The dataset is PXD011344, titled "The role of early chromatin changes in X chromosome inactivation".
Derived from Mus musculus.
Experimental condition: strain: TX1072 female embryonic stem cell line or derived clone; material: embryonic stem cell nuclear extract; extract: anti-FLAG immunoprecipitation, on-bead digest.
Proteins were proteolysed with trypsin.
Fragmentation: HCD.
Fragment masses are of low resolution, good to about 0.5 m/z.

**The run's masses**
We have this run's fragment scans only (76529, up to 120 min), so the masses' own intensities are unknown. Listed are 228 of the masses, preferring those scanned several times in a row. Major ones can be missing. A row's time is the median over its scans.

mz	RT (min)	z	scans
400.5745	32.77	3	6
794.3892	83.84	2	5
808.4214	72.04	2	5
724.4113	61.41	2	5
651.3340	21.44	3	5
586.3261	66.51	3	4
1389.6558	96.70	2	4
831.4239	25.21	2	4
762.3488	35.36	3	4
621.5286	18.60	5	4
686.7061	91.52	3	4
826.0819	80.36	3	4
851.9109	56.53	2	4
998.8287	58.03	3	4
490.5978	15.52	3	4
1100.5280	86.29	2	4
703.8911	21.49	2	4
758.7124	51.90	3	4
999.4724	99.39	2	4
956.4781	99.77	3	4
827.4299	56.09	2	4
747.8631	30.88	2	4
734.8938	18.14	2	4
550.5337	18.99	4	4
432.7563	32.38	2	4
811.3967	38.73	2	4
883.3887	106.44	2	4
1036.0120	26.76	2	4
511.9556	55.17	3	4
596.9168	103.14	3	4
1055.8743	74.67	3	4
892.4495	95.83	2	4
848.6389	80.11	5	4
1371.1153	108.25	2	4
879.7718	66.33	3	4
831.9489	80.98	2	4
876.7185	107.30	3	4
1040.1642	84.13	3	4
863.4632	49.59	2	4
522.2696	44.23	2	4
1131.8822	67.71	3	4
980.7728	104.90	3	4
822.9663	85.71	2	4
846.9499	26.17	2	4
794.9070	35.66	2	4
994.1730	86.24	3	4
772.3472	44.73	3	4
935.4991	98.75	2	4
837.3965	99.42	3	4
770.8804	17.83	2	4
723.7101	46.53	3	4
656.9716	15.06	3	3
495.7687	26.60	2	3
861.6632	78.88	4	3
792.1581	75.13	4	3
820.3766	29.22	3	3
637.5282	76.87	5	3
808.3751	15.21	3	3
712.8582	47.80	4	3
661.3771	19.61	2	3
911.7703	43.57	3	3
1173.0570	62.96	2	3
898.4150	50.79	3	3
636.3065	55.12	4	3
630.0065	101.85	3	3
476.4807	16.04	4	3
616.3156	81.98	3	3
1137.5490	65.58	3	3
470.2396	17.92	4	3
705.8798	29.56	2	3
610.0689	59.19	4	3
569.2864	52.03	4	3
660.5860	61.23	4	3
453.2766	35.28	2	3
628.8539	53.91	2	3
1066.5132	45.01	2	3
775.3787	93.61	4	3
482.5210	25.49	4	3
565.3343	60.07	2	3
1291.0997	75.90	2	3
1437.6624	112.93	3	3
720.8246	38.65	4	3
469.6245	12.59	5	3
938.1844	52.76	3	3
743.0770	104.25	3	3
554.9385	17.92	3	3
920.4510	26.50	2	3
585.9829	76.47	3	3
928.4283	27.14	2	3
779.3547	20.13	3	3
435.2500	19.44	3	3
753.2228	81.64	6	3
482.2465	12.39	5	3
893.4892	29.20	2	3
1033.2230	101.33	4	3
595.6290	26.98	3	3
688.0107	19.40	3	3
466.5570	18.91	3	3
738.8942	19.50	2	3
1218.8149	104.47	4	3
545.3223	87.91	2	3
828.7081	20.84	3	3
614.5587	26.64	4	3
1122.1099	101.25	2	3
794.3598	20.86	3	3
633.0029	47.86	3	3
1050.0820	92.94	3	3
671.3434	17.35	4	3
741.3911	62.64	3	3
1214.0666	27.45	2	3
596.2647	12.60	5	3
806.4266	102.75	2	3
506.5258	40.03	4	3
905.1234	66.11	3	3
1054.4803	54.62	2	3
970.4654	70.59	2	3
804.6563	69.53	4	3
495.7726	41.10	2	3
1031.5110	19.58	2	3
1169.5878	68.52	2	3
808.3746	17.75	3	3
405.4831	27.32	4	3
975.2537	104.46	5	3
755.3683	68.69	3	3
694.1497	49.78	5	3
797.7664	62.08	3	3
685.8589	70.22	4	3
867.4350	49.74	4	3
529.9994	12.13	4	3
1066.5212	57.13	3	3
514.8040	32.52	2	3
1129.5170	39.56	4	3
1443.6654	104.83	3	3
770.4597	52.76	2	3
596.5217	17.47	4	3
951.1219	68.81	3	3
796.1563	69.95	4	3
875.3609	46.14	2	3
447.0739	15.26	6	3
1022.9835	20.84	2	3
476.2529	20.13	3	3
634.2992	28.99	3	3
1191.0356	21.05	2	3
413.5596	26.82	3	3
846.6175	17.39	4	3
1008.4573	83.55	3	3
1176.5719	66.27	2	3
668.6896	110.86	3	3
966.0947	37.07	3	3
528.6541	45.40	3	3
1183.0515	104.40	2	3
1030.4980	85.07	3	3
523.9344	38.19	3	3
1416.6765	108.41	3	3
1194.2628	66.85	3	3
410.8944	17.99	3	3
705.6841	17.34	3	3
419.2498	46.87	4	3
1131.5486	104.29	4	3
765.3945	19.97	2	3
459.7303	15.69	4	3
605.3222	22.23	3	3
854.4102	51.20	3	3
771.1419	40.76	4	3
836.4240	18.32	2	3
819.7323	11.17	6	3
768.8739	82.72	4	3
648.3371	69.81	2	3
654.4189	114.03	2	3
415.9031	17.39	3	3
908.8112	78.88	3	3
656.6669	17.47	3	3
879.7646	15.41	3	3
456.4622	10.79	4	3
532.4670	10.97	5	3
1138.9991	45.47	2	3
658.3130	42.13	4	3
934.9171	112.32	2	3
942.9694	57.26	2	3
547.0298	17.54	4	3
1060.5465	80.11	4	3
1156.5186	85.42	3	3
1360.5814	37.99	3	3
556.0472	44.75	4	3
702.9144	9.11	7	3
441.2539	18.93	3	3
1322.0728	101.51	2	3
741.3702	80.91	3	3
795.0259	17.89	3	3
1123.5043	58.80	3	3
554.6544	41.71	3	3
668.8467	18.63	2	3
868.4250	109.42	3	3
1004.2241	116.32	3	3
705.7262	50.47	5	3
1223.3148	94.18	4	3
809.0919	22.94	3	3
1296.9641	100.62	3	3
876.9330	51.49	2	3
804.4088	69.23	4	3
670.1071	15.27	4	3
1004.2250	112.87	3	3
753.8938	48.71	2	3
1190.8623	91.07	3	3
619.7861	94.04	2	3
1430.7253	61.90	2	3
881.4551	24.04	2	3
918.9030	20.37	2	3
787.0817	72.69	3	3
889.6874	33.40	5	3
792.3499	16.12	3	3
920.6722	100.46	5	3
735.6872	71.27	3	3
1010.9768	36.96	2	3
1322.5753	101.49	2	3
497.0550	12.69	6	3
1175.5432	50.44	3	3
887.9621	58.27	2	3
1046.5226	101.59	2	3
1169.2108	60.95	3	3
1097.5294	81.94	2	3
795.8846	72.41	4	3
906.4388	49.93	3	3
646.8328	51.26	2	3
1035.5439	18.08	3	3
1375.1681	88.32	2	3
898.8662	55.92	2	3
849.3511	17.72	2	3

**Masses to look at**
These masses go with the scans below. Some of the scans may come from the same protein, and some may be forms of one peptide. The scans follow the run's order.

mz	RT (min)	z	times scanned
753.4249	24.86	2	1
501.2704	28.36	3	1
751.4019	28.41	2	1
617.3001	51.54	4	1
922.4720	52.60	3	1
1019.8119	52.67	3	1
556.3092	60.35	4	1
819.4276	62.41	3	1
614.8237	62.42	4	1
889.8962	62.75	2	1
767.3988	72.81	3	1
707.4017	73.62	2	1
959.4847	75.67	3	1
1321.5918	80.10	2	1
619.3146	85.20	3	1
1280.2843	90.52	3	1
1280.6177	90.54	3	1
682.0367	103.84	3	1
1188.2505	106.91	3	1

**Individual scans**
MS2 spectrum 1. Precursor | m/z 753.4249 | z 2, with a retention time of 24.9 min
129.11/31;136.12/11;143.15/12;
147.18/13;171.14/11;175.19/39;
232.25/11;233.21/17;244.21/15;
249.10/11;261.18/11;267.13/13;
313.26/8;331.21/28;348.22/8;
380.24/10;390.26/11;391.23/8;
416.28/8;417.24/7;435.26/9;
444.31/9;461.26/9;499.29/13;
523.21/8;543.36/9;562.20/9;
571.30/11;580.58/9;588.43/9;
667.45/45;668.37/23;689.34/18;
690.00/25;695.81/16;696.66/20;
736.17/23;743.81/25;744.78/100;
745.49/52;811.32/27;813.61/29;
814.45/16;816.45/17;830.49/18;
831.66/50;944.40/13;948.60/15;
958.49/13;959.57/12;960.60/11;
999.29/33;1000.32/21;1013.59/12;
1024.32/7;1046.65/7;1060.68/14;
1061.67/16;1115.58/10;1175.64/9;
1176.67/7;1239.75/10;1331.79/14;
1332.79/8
Assigned peaks: immonium Y = 136.12 | y1 = 175.19 | a2 = 249.10 | y2-H2O = 313.26 | y2 = 331.21 | b3 = 348.22 | b4 = 435.26 | y4-H2O = 499.29 | y5 = 588.43 | prec-H2O++ = 744.78 | y7 = 830.49 | y8 = 958.49 | b10 = 1046.65 | b11 = 1175.64 | b11 isotope = 1176.67 | b12 = 1331.79 | b12 isotope = 1332.79
Proposed peptides:
  LYASLKELAGERR 99%
Protein: Spectrin beta chain (Sptbn2, Q68FG2)

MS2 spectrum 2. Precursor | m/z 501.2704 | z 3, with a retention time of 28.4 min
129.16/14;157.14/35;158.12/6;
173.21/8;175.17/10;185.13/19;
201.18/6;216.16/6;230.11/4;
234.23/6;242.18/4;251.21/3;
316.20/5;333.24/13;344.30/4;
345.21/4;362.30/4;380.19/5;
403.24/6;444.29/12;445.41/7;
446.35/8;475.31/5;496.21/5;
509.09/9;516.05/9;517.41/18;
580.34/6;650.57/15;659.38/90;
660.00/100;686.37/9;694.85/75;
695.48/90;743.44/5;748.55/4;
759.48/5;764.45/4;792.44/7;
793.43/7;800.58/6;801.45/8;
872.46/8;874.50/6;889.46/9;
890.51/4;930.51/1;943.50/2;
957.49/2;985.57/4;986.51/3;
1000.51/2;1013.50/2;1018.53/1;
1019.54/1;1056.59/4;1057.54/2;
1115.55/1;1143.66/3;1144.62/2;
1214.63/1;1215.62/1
Assigned peaks: a2 or y1-H2O = 157.14 | y1 = 175.17 | b2 = 185.13 | b3 = 242.18 | y3-NH3 = 316.20 | y3 = 333.24 | y7++ = 380.19 | a5 = 444.29 | y4 = 446.35 | y9++ = 516.05 | y5 = 517.41 | y10++ = 580.34 | y12-H2O++ = 650.57 | y12++ = 659.38 | y13++ = 694.85 | b7 = 743.44 | y7 = 759.48 | y8 = 874.50 | b9 = 985.57 | b9 isotope = 986.51 | b10 = 1056.59 | b10 isotope = 1057.54
Proposed peptides:
  LAGTERDLEAISAR 99%
Protein: Spectrin beta chain (Sptbn2, Q68FG2)

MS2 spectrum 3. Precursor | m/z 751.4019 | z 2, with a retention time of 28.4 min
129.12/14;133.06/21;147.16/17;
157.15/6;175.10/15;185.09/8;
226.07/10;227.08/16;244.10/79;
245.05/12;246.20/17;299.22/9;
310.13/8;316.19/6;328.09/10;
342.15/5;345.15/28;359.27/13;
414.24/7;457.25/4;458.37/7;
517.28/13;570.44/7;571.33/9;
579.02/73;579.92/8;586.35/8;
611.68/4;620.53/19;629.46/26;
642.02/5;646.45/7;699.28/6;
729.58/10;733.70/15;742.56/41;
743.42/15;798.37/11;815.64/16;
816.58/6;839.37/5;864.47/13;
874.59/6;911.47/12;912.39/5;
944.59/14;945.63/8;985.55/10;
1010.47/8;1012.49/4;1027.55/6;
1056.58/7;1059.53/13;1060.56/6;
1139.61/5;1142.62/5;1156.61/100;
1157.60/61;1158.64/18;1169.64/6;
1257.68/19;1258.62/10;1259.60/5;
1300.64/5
The same neutral mass as scan 2, at another charge and at about the same time. The peaks in common include scan 2's b2, b9, b10, y1, y5 and y8.
Assigned peaks: y1 = 175.10 | b2 = 185.09 | y2 = 246.20 | y3-NH3 = 316.19 | y5 = 517.28 | y10-H2O++ = 571.33 | y6 = 646.45 | prec-H2O++ = 742.56 | b8-NH3 = 839.37 | y8 = 874.59 | b9 = 985.55 | y9-H2O = 1012.49 | b10 = 1056.58 | y10-NH3 = 1142.62 | b11 = 1169.64 | y12-NH3 = 1300.64
Proposed peptides:
  LAGTERDLEAISAR 99%
Protein: Spectrin beta chain (Sptbn2, Q68FG2)

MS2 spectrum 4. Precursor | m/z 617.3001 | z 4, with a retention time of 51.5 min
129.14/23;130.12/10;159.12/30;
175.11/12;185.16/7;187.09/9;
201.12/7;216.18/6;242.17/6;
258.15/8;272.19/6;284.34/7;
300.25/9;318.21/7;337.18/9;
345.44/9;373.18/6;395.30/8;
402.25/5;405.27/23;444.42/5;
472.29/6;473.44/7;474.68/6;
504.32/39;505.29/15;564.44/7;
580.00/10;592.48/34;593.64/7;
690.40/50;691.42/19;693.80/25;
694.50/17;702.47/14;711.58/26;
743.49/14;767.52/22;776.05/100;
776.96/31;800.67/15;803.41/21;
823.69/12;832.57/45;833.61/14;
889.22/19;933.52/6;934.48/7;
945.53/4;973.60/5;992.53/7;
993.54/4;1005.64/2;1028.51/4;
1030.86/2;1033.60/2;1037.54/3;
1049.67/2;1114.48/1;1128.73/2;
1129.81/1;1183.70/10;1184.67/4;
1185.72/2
Assigned peaks: immonium W = 159.12 | y1 = 175.11 | b2 = 258.15 | b3 = 395.30 | y6++ = 402.25 | y3 = 405.27 | y4 = 504.32 | y5 = 690.40 | y5 isotope = 691.42 | b11-H2O++ = 702.47 | b11++ = 711.58 | y12-H2O++ = 743.49 | b12++ = 776.05 | y6 = 803.41 | b13-H2O++ = 823.69 | b13++ = 832.57 | b14++ = 889.22 | b7-H2O = 945.53
Proposed peptides:
  EQHQFHRDVEDEILWVTER 99%
Protein: Spectrin beta chain (Sptbn2, Q68FG2)

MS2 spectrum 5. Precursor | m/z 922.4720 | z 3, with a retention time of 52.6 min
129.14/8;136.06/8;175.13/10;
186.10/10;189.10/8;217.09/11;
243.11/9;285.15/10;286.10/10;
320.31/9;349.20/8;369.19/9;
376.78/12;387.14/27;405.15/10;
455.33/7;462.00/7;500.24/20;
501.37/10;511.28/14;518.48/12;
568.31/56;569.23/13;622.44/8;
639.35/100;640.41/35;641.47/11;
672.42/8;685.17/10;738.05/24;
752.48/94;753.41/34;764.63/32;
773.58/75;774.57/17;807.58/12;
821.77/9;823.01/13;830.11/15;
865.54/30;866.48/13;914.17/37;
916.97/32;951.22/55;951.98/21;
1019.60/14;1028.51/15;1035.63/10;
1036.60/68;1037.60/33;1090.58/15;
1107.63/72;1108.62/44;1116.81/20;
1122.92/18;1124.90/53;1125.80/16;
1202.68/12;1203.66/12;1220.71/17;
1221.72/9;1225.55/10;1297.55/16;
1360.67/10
Assigned peaks: y1 = 175.13 | a2 = 189.10 | b2 = 217.09 | y7++ = 320.31 | y8++ = 376.78 | b4-H2O = 387.14 | b4 = 405.15 | y10++ = 462.00 | b5-H2O = 500.24 | y5 = 511.28 | y6 = 568.31 | y6 isotope = 569.23 | y7 = 639.35 | y7 isotope = 640.41 | b14++ = 738.05 | y8 = 752.48 | y8 isotope = 753.41 | b15-H2O++ = 764.63 | b15++ = 773.58 | b16++ = 830.11 | y9 = 865.54 | y9 isotope = 866.48 | b19++ = 951.22 | y11-NH3 = 1019.60 | y11 = 1036.60 | y11 isotope = 1037.60 | y12-NH3 or b22-H2O++ = 1090.58 | y12 = 1107.63 | y12 isotope = 1108.62 | y23++ = 1124.90 | b11 or y13-H2O = 1202.68 | y13-NH3 = 1203.66 | y13 = 1220.71 | y13 isotope = 1221.72 | b25++ = 1225.55 | b13 = 1360.67
Proposed peptides:
  DTSTIGQERVDSANALANGLIAGGHAAR 99%
Protein: Spectrin beta chain (Sptbn2, Q68FG2)

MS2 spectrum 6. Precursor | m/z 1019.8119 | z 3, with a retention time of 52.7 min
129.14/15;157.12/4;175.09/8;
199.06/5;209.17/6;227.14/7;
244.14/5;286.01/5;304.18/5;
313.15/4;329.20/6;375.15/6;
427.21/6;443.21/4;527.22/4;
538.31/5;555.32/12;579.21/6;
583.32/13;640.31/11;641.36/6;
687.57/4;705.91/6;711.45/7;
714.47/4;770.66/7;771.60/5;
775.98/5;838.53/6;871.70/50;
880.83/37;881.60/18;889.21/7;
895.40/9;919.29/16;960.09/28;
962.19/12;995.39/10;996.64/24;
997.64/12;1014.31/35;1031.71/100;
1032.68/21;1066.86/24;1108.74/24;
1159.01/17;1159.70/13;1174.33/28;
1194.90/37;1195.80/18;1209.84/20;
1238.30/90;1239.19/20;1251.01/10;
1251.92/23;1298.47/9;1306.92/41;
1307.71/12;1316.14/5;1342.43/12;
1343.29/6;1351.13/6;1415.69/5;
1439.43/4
Assigned peaks: y1 or b2 = 175.09 | b3-H2O = 286.01 | b3 = 304.18 | b4 = 375.15 | a6 = 555.32 | y5 = 579.21 | b6 = 583.32 | b7 = 640.31 | b7 isotope = 641.36 | b8 = 711.45 | b17++ = 838.53 | y24+++ = 871.70 | y16-H2O++ = 880.83 | y25+++ = 895.40 | y27+++ or b28+++ = 962.19 | y19++ = 1066.86 | y21++ = 1174.33 | y22++ = 1209.84 | y23++ = 1238.30 | y24++ = 1306.92 | y25++ = 1342.43 | b15-H2O = 1415.69
Proposed peptides:
  SSEAAHGATLPTRGPELSAQEQMEGMLCR 90%
Protein: Spectrin beta chain (Sptbn2, Q68FG2)

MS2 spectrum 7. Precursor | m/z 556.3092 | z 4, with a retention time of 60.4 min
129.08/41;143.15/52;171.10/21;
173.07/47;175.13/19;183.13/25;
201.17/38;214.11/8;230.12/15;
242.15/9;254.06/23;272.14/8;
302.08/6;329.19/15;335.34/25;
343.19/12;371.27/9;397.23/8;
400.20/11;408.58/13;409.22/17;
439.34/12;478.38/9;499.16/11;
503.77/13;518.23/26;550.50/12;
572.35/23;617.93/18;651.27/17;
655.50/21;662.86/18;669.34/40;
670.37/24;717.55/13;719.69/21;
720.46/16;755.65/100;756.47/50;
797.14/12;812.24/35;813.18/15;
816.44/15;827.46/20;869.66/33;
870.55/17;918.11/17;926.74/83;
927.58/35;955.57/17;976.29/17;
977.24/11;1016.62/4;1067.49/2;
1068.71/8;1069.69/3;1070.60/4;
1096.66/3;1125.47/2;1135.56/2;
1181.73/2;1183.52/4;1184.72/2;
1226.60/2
Assigned peaks: a2 = 173.07 | y1 = 175.13 | b2-H2O = 183.13 | b2 = 201.17 | y6++ = 335.34 | b4 = 371.27 | y3-H2O = 400.20 | y9++ = 478.38 | y5 = 572.35 | y12++ = 655.50 | y6 = 669.34 | y14++ = 755.65 | y7 = 756.47 | y15++ = 812.24 | y8 = 827.46 | y16++ = 869.66 | y17++ = 926.74 | y9 = 955.57 | y18++ = 976.29 | y10 = 1068.71 | y10 isotope = 1069.69 | y11 = 1181.73
Proposed peptides:
  VTAVNDIAEQLLKASPPGKDR 99%
Protein: Spectrin beta chain (Sptbn2, Q68FG2)

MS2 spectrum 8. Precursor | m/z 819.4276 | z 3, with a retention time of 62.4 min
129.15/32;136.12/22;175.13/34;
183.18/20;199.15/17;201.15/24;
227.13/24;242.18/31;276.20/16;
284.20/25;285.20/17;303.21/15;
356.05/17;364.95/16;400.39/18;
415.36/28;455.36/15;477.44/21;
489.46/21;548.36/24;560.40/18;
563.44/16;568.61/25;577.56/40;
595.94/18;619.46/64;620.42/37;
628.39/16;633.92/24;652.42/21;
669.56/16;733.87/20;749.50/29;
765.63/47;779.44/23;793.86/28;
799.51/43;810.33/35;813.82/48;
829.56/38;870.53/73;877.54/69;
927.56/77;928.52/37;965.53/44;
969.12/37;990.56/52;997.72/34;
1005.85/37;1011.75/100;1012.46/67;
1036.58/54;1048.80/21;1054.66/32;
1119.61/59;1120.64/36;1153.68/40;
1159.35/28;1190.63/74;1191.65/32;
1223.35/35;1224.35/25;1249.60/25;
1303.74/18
Assigned peaks: y1 = 175.13 | y2 = 303.21 | b7++ = 364.95 | b8++ = 400.39 | y3 = 489.46 | y8++ = 560.40 | b12++ = 577.56 | y9++ = 595.94 | y4 = 620.42 | b13++ = 633.92 | y10++ = 652.42 | b14++ = 669.56 | b15++ = 733.87 | y5 = 749.50 | y12++ = 765.63 | y13++ = 793.86 | b8 = 799.51 | prec-H2O+++ = 813.82 | y14++ = 829.56 | b9 = 870.53 | y6 = 877.54 | b10 = 927.56 | b10 isotope = 928.52 | y7 = 990.56 | y8 = 1119.61 | y8 isotope = 1120.64 | b12 = 1153.68 | y9 = 1190.63 | y9 isotope = 1191.65 | y10 = 1303.74
Proposed peptides:
  QRTLGTAAAGPELAELQEMWKR 99%
Protein: Spectrin beta chain (Sptbn2, Q68FG2)

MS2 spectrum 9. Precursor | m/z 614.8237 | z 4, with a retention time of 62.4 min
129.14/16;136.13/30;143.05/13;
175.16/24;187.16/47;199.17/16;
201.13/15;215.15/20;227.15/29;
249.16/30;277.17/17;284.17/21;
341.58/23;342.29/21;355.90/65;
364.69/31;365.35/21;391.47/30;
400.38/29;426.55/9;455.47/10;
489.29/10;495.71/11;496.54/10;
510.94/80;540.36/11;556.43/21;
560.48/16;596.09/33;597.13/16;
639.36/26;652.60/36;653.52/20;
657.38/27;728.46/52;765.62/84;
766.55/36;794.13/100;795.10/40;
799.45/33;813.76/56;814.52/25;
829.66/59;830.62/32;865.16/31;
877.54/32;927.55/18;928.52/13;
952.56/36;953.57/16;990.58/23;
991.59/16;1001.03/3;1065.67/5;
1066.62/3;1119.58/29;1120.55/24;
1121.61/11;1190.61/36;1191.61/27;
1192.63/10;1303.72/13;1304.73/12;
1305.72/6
The same neutral mass as scan 8, in a different charge state and at about the same time. Shared peaks include that scan's y8++, y9, y9++, y10, y10++, y12++, y13++ and y14++.
Assigned peaks: b2++ = 143.05 | y1 = 175.16 | b7++ = 364.69 | b8++ = 400.38 | y3 = 489.29 | y7++ = 495.71 | y12+++ = 510.94 | b5 = 556.43 | y8++ = 560.48 | y9++ = 596.09 | b6-H2O = 639.36 | y10++ = 652.60 | b6 = 657.38 | b7 = 728.46 | y12++ = 765.62 | y13++ = 794.13 | b8 = 799.45 | y14++ = 829.66 | y15++ = 865.16 | y6 = 877.54 | b10 = 927.55 | b10 isotope = 928.52 | y7 = 990.58 | y7 isotope = 991.59 | y8 = 1119.58 | y8 isotope = 1120.55 | y9 = 1190.61 | y9 isotope = 1191.61 | y10 = 1303.72 | y10 isotope = 1304.73
Proposed peptides:
  QRTLGTAAAGPELAELQEMWKR 98%
Protein: Spectrin beta chain (Sptbn2, Q68FG2)

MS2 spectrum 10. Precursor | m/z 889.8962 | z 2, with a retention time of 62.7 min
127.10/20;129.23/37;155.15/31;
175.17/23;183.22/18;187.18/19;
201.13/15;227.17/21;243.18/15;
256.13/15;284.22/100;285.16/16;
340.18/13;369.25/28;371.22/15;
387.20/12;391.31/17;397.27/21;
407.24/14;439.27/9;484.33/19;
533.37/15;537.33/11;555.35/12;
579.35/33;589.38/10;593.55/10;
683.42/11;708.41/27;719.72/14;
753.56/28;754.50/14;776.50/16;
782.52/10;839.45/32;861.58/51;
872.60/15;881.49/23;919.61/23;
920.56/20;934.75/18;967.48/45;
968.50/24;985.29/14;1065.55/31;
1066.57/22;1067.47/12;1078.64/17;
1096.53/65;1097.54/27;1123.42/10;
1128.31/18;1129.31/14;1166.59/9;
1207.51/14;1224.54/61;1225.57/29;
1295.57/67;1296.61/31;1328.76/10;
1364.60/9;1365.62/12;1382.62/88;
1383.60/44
Assigned peaks: a2 = 127.10 | b2 = 155.15 | y1 = 175.17 | a3 = 256.13 | b3 = 284.22 | a4 = 369.25 | y3 = 391.31 | b4 = 397.27 | b5 = 484.33 | b6-H2O = 537.33 | b6 = 555.35 | y5 = 579.35 | b7 = 683.42 | y6 = 708.41 | y7 = 839.45 | y15++ = 861.58 | y8 = 967.48 | y8 isotope = 968.50 | y9 = 1096.53 | y9 isotope = 1097.54 | y10-NH3 = 1207.51 | y10 = 1224.54 | y10 isotope = 1225.57 | y11 = 1295.57 | y11 isotope = 1296.61 | y12-H2O = 1364.60 | y12-NH3 = 1365.62 | y12 = 1382.62 | y12 isotope = 1383.60
Proposed peptides:
  GPELSAQEQMEGMLCR 99%
Protein: Spectrin beta chain (Sptbn2, Q68FG2)

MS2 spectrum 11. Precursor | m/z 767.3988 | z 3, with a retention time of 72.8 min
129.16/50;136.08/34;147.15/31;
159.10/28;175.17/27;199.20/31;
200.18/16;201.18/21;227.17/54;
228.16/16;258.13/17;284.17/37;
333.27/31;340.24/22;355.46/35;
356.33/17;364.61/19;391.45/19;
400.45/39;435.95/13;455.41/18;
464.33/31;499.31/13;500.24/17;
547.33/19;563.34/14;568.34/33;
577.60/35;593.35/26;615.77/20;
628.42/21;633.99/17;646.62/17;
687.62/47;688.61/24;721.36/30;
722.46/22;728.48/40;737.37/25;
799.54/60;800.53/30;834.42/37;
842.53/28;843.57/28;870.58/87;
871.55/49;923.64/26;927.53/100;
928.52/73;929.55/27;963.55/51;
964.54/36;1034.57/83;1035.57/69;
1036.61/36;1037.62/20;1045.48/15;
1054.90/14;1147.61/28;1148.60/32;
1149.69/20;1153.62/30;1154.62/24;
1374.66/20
Relative to scan 8, the neutral mass is about 156.09 Da lighter. Shared peaks include scan 8's b8, b8++, b9, b10, b12, b12++ and b13++. Shifted by that mass: that scan's y2 to 147.15 (y1 here), y3 to 333.27 (y2 here), y4 to 464.33 (y3 here), y5 to 593.35 (y4 here), y6 to 721.36 (y5 here).
Assigned peaks: y1-H2O = 129.16 | y1 = 147.15 | immonium W = 159.10 | y2 = 333.27 | b8++ = 400.45 | b9++ = 435.95 | b10-H2O++ = 455.41 | y3 = 464.33 | b4 = 499.31 | b12-H2O++ = 568.34 | b12++ = 577.60 | y4 = 593.35 | b13++ = 633.99 | y11++ = 687.62 | y5 = 721.36 | b7 = 728.48 | b8 = 799.54 | b8 isotope = 800.53 | y6 = 834.42 | a9 = 842.53 | b9 = 870.58 | b9 isotope = 871.55 | b10 = 927.53 | b10 isotope = 928.52 | y7 = 963.55 | y7 isotope = 964.54 | y8 = 1034.57 | y8 isotope = 1035.57 | y9 = 1147.61 | b12 = 1153.62 | b12 isotope = 1154.62
Proposed peptides:
  QRTLGTAAAGPELAELQEMWK 95%
Protein: Spectrin beta chain (Sptbn2, Q68FG2)

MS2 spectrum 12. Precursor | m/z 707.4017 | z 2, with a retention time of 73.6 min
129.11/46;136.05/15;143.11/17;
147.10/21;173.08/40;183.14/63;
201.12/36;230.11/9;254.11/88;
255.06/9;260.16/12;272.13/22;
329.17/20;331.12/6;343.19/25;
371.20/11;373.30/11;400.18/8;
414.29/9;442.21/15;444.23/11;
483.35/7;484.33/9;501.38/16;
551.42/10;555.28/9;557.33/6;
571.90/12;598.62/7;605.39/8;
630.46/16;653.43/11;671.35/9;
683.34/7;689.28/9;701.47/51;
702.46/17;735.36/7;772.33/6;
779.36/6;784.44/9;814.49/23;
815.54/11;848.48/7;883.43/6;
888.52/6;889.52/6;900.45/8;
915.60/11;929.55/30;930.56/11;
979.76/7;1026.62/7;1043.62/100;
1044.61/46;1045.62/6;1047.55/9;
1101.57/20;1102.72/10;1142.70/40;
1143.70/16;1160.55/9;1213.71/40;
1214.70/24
Against scan 7, the neutral mass is about 808.42 Da lighter. Recurring here: scan 7's b2 and b4. Moved by the same mass, divided by the ion's charge: that scan's y9 to 147.10 (y1 here), y10 to 260.16 (y2 here), y11 to 373.30 (y3 here), y18++ to 571.90 (y10++ here).
Assigned peaks: y1-H2O = 129.11 | y1 = 147.10 | a2 = 173.08 | b2-H2O = 183.14 | b2 = 201.12 | b3-H2O = 254.11 | y2 = 260.16 | b3 = 272.13 | a4 = 343.19 | b4 = 371.20 | y3 = 373.30 | y4-H2O = 483.35 | y4-NH3 = 484.33 | y4 = 501.38 | y10++ = 571.90 | y11-H2O++ = 598.62 | y5 = 630.46 | y6-H2O = 683.34 | y6 = 701.47 | y6 isotope = 702.46 | b8 = 784.44 | y7 = 814.49 | y7 isotope = 815.54 | y8 = 929.55 | y8 isotope = 930.56 | y9-NH3 = 1026.62 | y9 = 1043.62 | y9 isotope = 1044.61 | y10 = 1142.70 | y10 isotope = 1143.70 | y11 = 1213.71 | y11 isotope = 1214.70
Proposed peptides:
  VTAVNDIAEQLLK 99%
Protein: Spectrin beta chain (Sptbn2, Q68FG2)

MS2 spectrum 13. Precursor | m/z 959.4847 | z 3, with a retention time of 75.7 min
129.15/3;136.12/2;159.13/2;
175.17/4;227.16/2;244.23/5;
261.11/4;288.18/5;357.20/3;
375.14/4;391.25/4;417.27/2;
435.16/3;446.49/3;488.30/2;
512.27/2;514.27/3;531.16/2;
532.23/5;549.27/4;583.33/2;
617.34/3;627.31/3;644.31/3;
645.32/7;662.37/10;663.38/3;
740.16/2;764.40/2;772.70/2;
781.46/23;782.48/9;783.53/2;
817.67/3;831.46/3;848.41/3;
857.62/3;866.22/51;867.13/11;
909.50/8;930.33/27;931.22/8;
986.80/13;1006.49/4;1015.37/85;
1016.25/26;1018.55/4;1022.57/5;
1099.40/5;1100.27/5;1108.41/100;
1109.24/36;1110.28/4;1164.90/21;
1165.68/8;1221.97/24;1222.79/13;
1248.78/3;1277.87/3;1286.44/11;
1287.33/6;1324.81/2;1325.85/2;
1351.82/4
Assigned peaks: immonium Y = 136.12 | immonium W = 159.13 | y2-H2O = 244.23 | b3-H2O = 288.18 | y7++ = 391.25 | b4 = 435.16 | y4 = 512.27 | b5-H2O = 531.16 | b5-NH3 = 532.23 | b5 = 549.27 | y5 = 583.33 | b6-H2O = 644.31 | b6-NH3 = 645.32 | b6 = 662.37 | b6 isotope = 663.38 | y7 = 781.46 | y7 isotope = 782.48 | y15++ = 817.67 | b7-NH3 = 831.46 | b7 = 848.41 | y16++ = 866.22 | y8 = 909.50 | y17++ = 930.33 | y18++ = 986.80 | y19++ = 1015.37 | b9 = 1018.55 | y9 = 1022.57 | y20++ = 1108.41 | y21++ = 1164.90 | y22++ = 1221.97 | y23++ = 1286.44
Proposed peptides:
  SSMENLWGLQPRPSASLLQPTASYSR 99%
Protein: E3 ubiquitin-protein ligase TRIM37 (Trim37, Q6PCX9)

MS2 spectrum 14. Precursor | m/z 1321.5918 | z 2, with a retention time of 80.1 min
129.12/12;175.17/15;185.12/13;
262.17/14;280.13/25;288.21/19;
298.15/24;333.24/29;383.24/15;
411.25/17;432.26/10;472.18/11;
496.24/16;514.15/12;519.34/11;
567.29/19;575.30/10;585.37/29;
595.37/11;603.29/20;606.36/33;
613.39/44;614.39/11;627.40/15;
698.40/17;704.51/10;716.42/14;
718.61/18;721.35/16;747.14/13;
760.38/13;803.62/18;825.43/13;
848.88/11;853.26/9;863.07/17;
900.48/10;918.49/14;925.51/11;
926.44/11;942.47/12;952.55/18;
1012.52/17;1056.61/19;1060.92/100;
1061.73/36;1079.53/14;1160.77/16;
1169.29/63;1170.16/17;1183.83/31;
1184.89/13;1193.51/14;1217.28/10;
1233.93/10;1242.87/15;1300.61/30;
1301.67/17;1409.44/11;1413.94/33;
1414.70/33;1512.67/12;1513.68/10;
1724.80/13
Assigned peaks: y1 = 175.17 | y2 = 262.17 | b3-H2O = 288.21 | y3 = 333.24 | y4 = 432.26 | b5-H2O = 472.18 | y5 = 519.34 | a6 = 575.30 | b6-H2O = 585.37 | b6 = 603.29 | y6 = 606.36 | b7-H2O = 698.40 | b7 = 716.42 | y7 = 721.35 | y17++ = 863.07 | b9-H2O = 900.48 | b9 = 918.49 | y9 = 925.51 | y10 = 1012.52 | y23++ = 1169.29 | y24++ = 1242.87 | y13 = 1300.61 | y13 isotope = 1301.67 | y15 = 1512.67 | y15 isotope = 1513.68 | y17 = 1724.80
Proposed peptides:
  ASFPSILSDPDPDSSNSGFDSSVASR 99%
Protein: CCR4-NOT transcription complex subunit 11 (Cnot11, Q9CWN7)

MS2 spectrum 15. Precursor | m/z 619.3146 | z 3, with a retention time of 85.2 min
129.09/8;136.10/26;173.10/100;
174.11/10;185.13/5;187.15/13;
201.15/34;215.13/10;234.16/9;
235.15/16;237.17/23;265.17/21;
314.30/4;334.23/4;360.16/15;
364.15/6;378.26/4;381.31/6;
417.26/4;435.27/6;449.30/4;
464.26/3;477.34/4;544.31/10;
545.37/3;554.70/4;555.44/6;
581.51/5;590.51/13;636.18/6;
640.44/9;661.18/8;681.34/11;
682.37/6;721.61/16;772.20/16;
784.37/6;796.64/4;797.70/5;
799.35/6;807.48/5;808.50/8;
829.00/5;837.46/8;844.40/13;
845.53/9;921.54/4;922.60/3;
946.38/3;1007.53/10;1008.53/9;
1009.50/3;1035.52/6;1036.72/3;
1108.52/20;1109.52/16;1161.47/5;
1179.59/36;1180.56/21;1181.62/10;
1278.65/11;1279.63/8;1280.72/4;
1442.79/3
Assigned peaks: y1-H2O = 129.09 | immonium Y = 136.10 | a2 = 173.10 | b2 = 201.15 | y2 = 234.16 | b3 = 314.30 | y3 = 381.31 | y4 = 544.31 | y4 isotope = 545.37 | y8++ = 554.70 | y9++ or y14+++ = 590.51 | y5 = 681.34 | y5 isotope = 682.37 | y11++ = 721.61 | y12++ = 772.20 | y6 = 844.40 | y6 isotope = 845.53 | y7 = 1007.53 | y8 = 1108.52 | y8 isotope = 1109.52 | y9 = 1179.59 | y9 isotope = 1180.56 | y10 = 1278.65 | y10 isotope = 1279.63
Proposed peptides:
  SIITYVATYYHYFSK 99%
Protein: Spectrin beta chain (Sptbn2, Q68FG2)

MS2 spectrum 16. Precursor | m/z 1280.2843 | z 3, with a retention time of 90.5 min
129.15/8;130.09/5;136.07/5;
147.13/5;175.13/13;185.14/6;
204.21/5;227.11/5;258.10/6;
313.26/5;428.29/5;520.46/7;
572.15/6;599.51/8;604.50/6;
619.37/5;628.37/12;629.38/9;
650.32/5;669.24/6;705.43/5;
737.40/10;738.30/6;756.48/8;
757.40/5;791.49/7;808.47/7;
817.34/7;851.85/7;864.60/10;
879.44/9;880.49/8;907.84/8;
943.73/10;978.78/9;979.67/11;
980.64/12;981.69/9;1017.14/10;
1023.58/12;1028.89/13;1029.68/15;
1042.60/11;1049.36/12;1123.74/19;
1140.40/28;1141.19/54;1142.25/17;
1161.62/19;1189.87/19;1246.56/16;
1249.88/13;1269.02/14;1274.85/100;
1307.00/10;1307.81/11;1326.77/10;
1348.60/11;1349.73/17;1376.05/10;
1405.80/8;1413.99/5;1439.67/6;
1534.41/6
Assigned peaks: immonium Y = 136.07 | y1 = 175.13 | y4 = 520.46 | y5 = 619.37 | y6 = 756.48 | y14++ = 864.60 | y15++ = 907.84 | y16++ = 943.73 | y17++ = 978.78 | y18++ or b26+++ = 1028.89 | b8 = 1029.68 | y26+++ = 1042.60 | b29+++ = 1141.19 | y29+++ = 1161.62 | b20++ = 1189.87 | b21++ = 1246.56 | b22++ = 1274.85 | y11 = 1348.60 | y24++ = 1405.80
Proposed peptides:
  ELDDLEQWIQEREVVAASHELGQDYEHVTMLR 90%
Protein: Spectrin beta chain (Sptbn2, Q68FG2)

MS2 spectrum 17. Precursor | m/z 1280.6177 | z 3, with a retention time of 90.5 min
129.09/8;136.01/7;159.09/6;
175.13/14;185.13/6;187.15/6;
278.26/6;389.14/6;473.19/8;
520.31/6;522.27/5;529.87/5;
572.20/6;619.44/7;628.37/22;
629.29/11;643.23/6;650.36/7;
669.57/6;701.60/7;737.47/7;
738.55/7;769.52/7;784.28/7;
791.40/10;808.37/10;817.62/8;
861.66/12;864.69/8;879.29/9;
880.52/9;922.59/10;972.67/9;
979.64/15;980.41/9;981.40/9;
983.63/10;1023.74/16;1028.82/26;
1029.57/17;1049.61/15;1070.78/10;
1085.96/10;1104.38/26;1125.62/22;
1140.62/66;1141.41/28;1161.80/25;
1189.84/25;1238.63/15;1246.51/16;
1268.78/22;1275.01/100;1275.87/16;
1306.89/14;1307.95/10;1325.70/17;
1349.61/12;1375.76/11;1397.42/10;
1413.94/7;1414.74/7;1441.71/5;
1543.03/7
Assigned peaks: immonium Y = 136.01 | immonium W = 159.09 | y1 = 175.13 | b4 = 473.19 | y4 = 520.31 | y5 = 619.44 | y14++ = 864.69 | y18++ or b26+++ = 1028.82 | b8 = 1029.57 | b20++ = 1189.84 | b21++ = 1246.51 | y23++ = 1349.61
Proposed peptides:
  ELDDLEQWIQEREVVAASHELGQDYEHVTMLR as its M+1 isotope 40%
  ELDDLEQWIQEREVVAASHELGQ[+0.9840]DYEHVTMLR 10%
  something unlisted 50%
Protein: Spectrin beta chain (Sptbn2, Q68FG2), if the peptide is right

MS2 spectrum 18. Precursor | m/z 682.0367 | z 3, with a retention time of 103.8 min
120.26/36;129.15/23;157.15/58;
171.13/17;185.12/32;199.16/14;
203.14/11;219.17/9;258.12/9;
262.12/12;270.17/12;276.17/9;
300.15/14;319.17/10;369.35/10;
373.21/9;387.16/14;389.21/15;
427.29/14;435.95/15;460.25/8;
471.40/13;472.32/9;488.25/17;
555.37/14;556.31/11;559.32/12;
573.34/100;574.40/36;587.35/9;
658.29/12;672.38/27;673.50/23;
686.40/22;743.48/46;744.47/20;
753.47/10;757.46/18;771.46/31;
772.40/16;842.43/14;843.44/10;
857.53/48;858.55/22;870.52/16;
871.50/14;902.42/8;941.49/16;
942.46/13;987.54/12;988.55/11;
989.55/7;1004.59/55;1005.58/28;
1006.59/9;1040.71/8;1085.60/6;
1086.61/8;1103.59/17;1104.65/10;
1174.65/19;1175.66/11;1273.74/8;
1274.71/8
Assigned peaks: immonium F = 120.26 | y1-H2O = 129.15 | a2 = 157.15 | b2 = 185.12 | y2 = 276.17 | b3 = 300.15 | b4 = 387.16 | b10++ = 471.40 | y5-H2O or b6-H2O = 555.37 | y5 or b6 = 573.34 | b7 = 672.38 | y6 = 686.40 | y7 = 743.48 | y7 isotope = 744.47 | b8-H2O = 753.47 | b8 = 771.46 | b8 isotope = 772.40 | y8 = 857.53 | y8 isotope = 858.55 | b9 = 870.52 | b10 = 941.49 | y9 = 1004.59 | y9 isotope = 1005.58 | b11 = 1040.71 | y10-H2O = 1085.60 | y10-NH3 = 1086.61 | y10 = 1103.59 | y10 isotope = 1104.65 | y11 = 1174.65 | y11 isotope = 1175.66 | y12 = 1273.74
Proposed peptides:
  ALDSDAVVVAVFNGLPTVEK 99%
Protein: E3 ubiquitin-protein ligase TRIM37 (Trim37, Q6PCX9)

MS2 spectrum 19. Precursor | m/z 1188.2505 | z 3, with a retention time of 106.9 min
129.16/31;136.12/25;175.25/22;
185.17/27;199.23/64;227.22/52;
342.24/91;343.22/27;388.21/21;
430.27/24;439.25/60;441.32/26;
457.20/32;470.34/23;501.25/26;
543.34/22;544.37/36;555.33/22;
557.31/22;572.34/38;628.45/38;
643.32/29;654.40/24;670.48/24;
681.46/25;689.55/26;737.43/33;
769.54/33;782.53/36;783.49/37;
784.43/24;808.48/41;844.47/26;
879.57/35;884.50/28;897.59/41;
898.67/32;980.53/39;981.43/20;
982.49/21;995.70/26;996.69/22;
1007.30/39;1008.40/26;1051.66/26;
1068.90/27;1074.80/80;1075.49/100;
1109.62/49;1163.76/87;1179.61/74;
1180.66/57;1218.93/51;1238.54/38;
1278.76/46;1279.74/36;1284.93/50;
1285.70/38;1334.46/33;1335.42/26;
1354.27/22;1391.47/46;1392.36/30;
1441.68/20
Relative to scan 15, the neutral mass is about 1706.81 Da heavier. The peaks in common include that scan's y4, y5, y6 and y9.
Assigned peaks: y1-H2O = 129.16 | immonium Y = 136.12 | a2 = 199.23 | b2 = 227.22 | b3 = 342.24 | b4 = 439.25 | y4 = 544.37 | y5 = 681.46 | b7 = 782.53 | y6 = 844.47 | b9 = 995.70 | y7 or b26+++ = 1007.30 | y27+++ = 1074.80 | y9 = 1179.61 | y9 isotope = 1180.66 | b11 = 1238.54 | y10 or b23++ = 1278.76 | y21++ = 1284.93 | y22++ = 1334.46 | y23++ = 1391.47 | y11 = 1441.68
Proposed peptides:
  LLDPEDVNVDQPDEKSIITYVATYYHYFSK 99%
Protein: Spectrin beta chain (Sptbn2, Q68FG2)

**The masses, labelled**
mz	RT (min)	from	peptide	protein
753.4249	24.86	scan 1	LYASLKELAGERR	Sptbn2
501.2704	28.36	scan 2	LAGTERDLEAISAR	Sptbn2
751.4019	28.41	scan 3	LAGTERDLEAISAR	Sptbn2
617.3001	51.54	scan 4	EQHQFHRDVEDEILWVTER	Sptbn2
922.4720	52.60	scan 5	DTSTIGQERVDSANALANGLIAGGHAAR	Sptbn2
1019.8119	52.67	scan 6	SSEAAHGATLPTRGPELSAQEQMEGMLCR	Sptbn2
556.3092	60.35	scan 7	VTAVNDIAEQLLKASPPGKDR	Sptbn2
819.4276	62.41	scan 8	QRTLGTAAAGPELAELQEMWKR	Sptbn2
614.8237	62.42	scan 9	QRTLGTAAAGPELAELQEMWKR	Sptbn2
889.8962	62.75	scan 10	GPELSAQEQMEGMLCR	Sptbn2
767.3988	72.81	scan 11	QRTLGTAAAGPELAELQEMWK	Sptbn2
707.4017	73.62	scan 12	VTAVNDIAEQLLK	Sptbn2
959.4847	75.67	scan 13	SSMENLWGLQPRPSASLLQPTASYSR	Trim37
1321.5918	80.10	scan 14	ASFPSILSDPDPDSSNSGFDSSVASR	Cnot11
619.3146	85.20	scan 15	SIITYVATYYHYFSK	Sptbn2
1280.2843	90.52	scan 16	ELDDLEQWIQEREVVAASHELGQDYEHVTMLR	Sptbn2
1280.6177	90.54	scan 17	ELDDLEQWIQEREVVAASHELGQDYEHVTMLR as its M+1 isotope (only a guess)	Sptbn2, if the peptide is right
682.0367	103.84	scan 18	ALDSDAVVVAVFNGLPTVEK	Trim37
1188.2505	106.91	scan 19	LLDPEDVNVDQPDEKSIITYVATYYHYFSK	Sptbn2

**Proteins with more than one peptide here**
- Scans 1, 2, 3, 4, 5, 6, 7, 8, 9, 10, 11, 12, 15, 16 and 19: 13 peptides of Spectrin beta chain (Sptbn2, Q68FG2). These scans cover residues 253-282, 908-928, 1001-1014, 1489-1507, 1551-1572, 1675-1687, 1702-1733, 1742-1769 and 2199-2227 of its 2388 residues. Scan 17 may belong here too.
- Scans 13 and 18: 2 peptides of E3 ubiquitin-protein ligase TRIM37 (Trim37, Q6PCX9). These scans cover residues 630-655 and 831-850 of its 961 residues.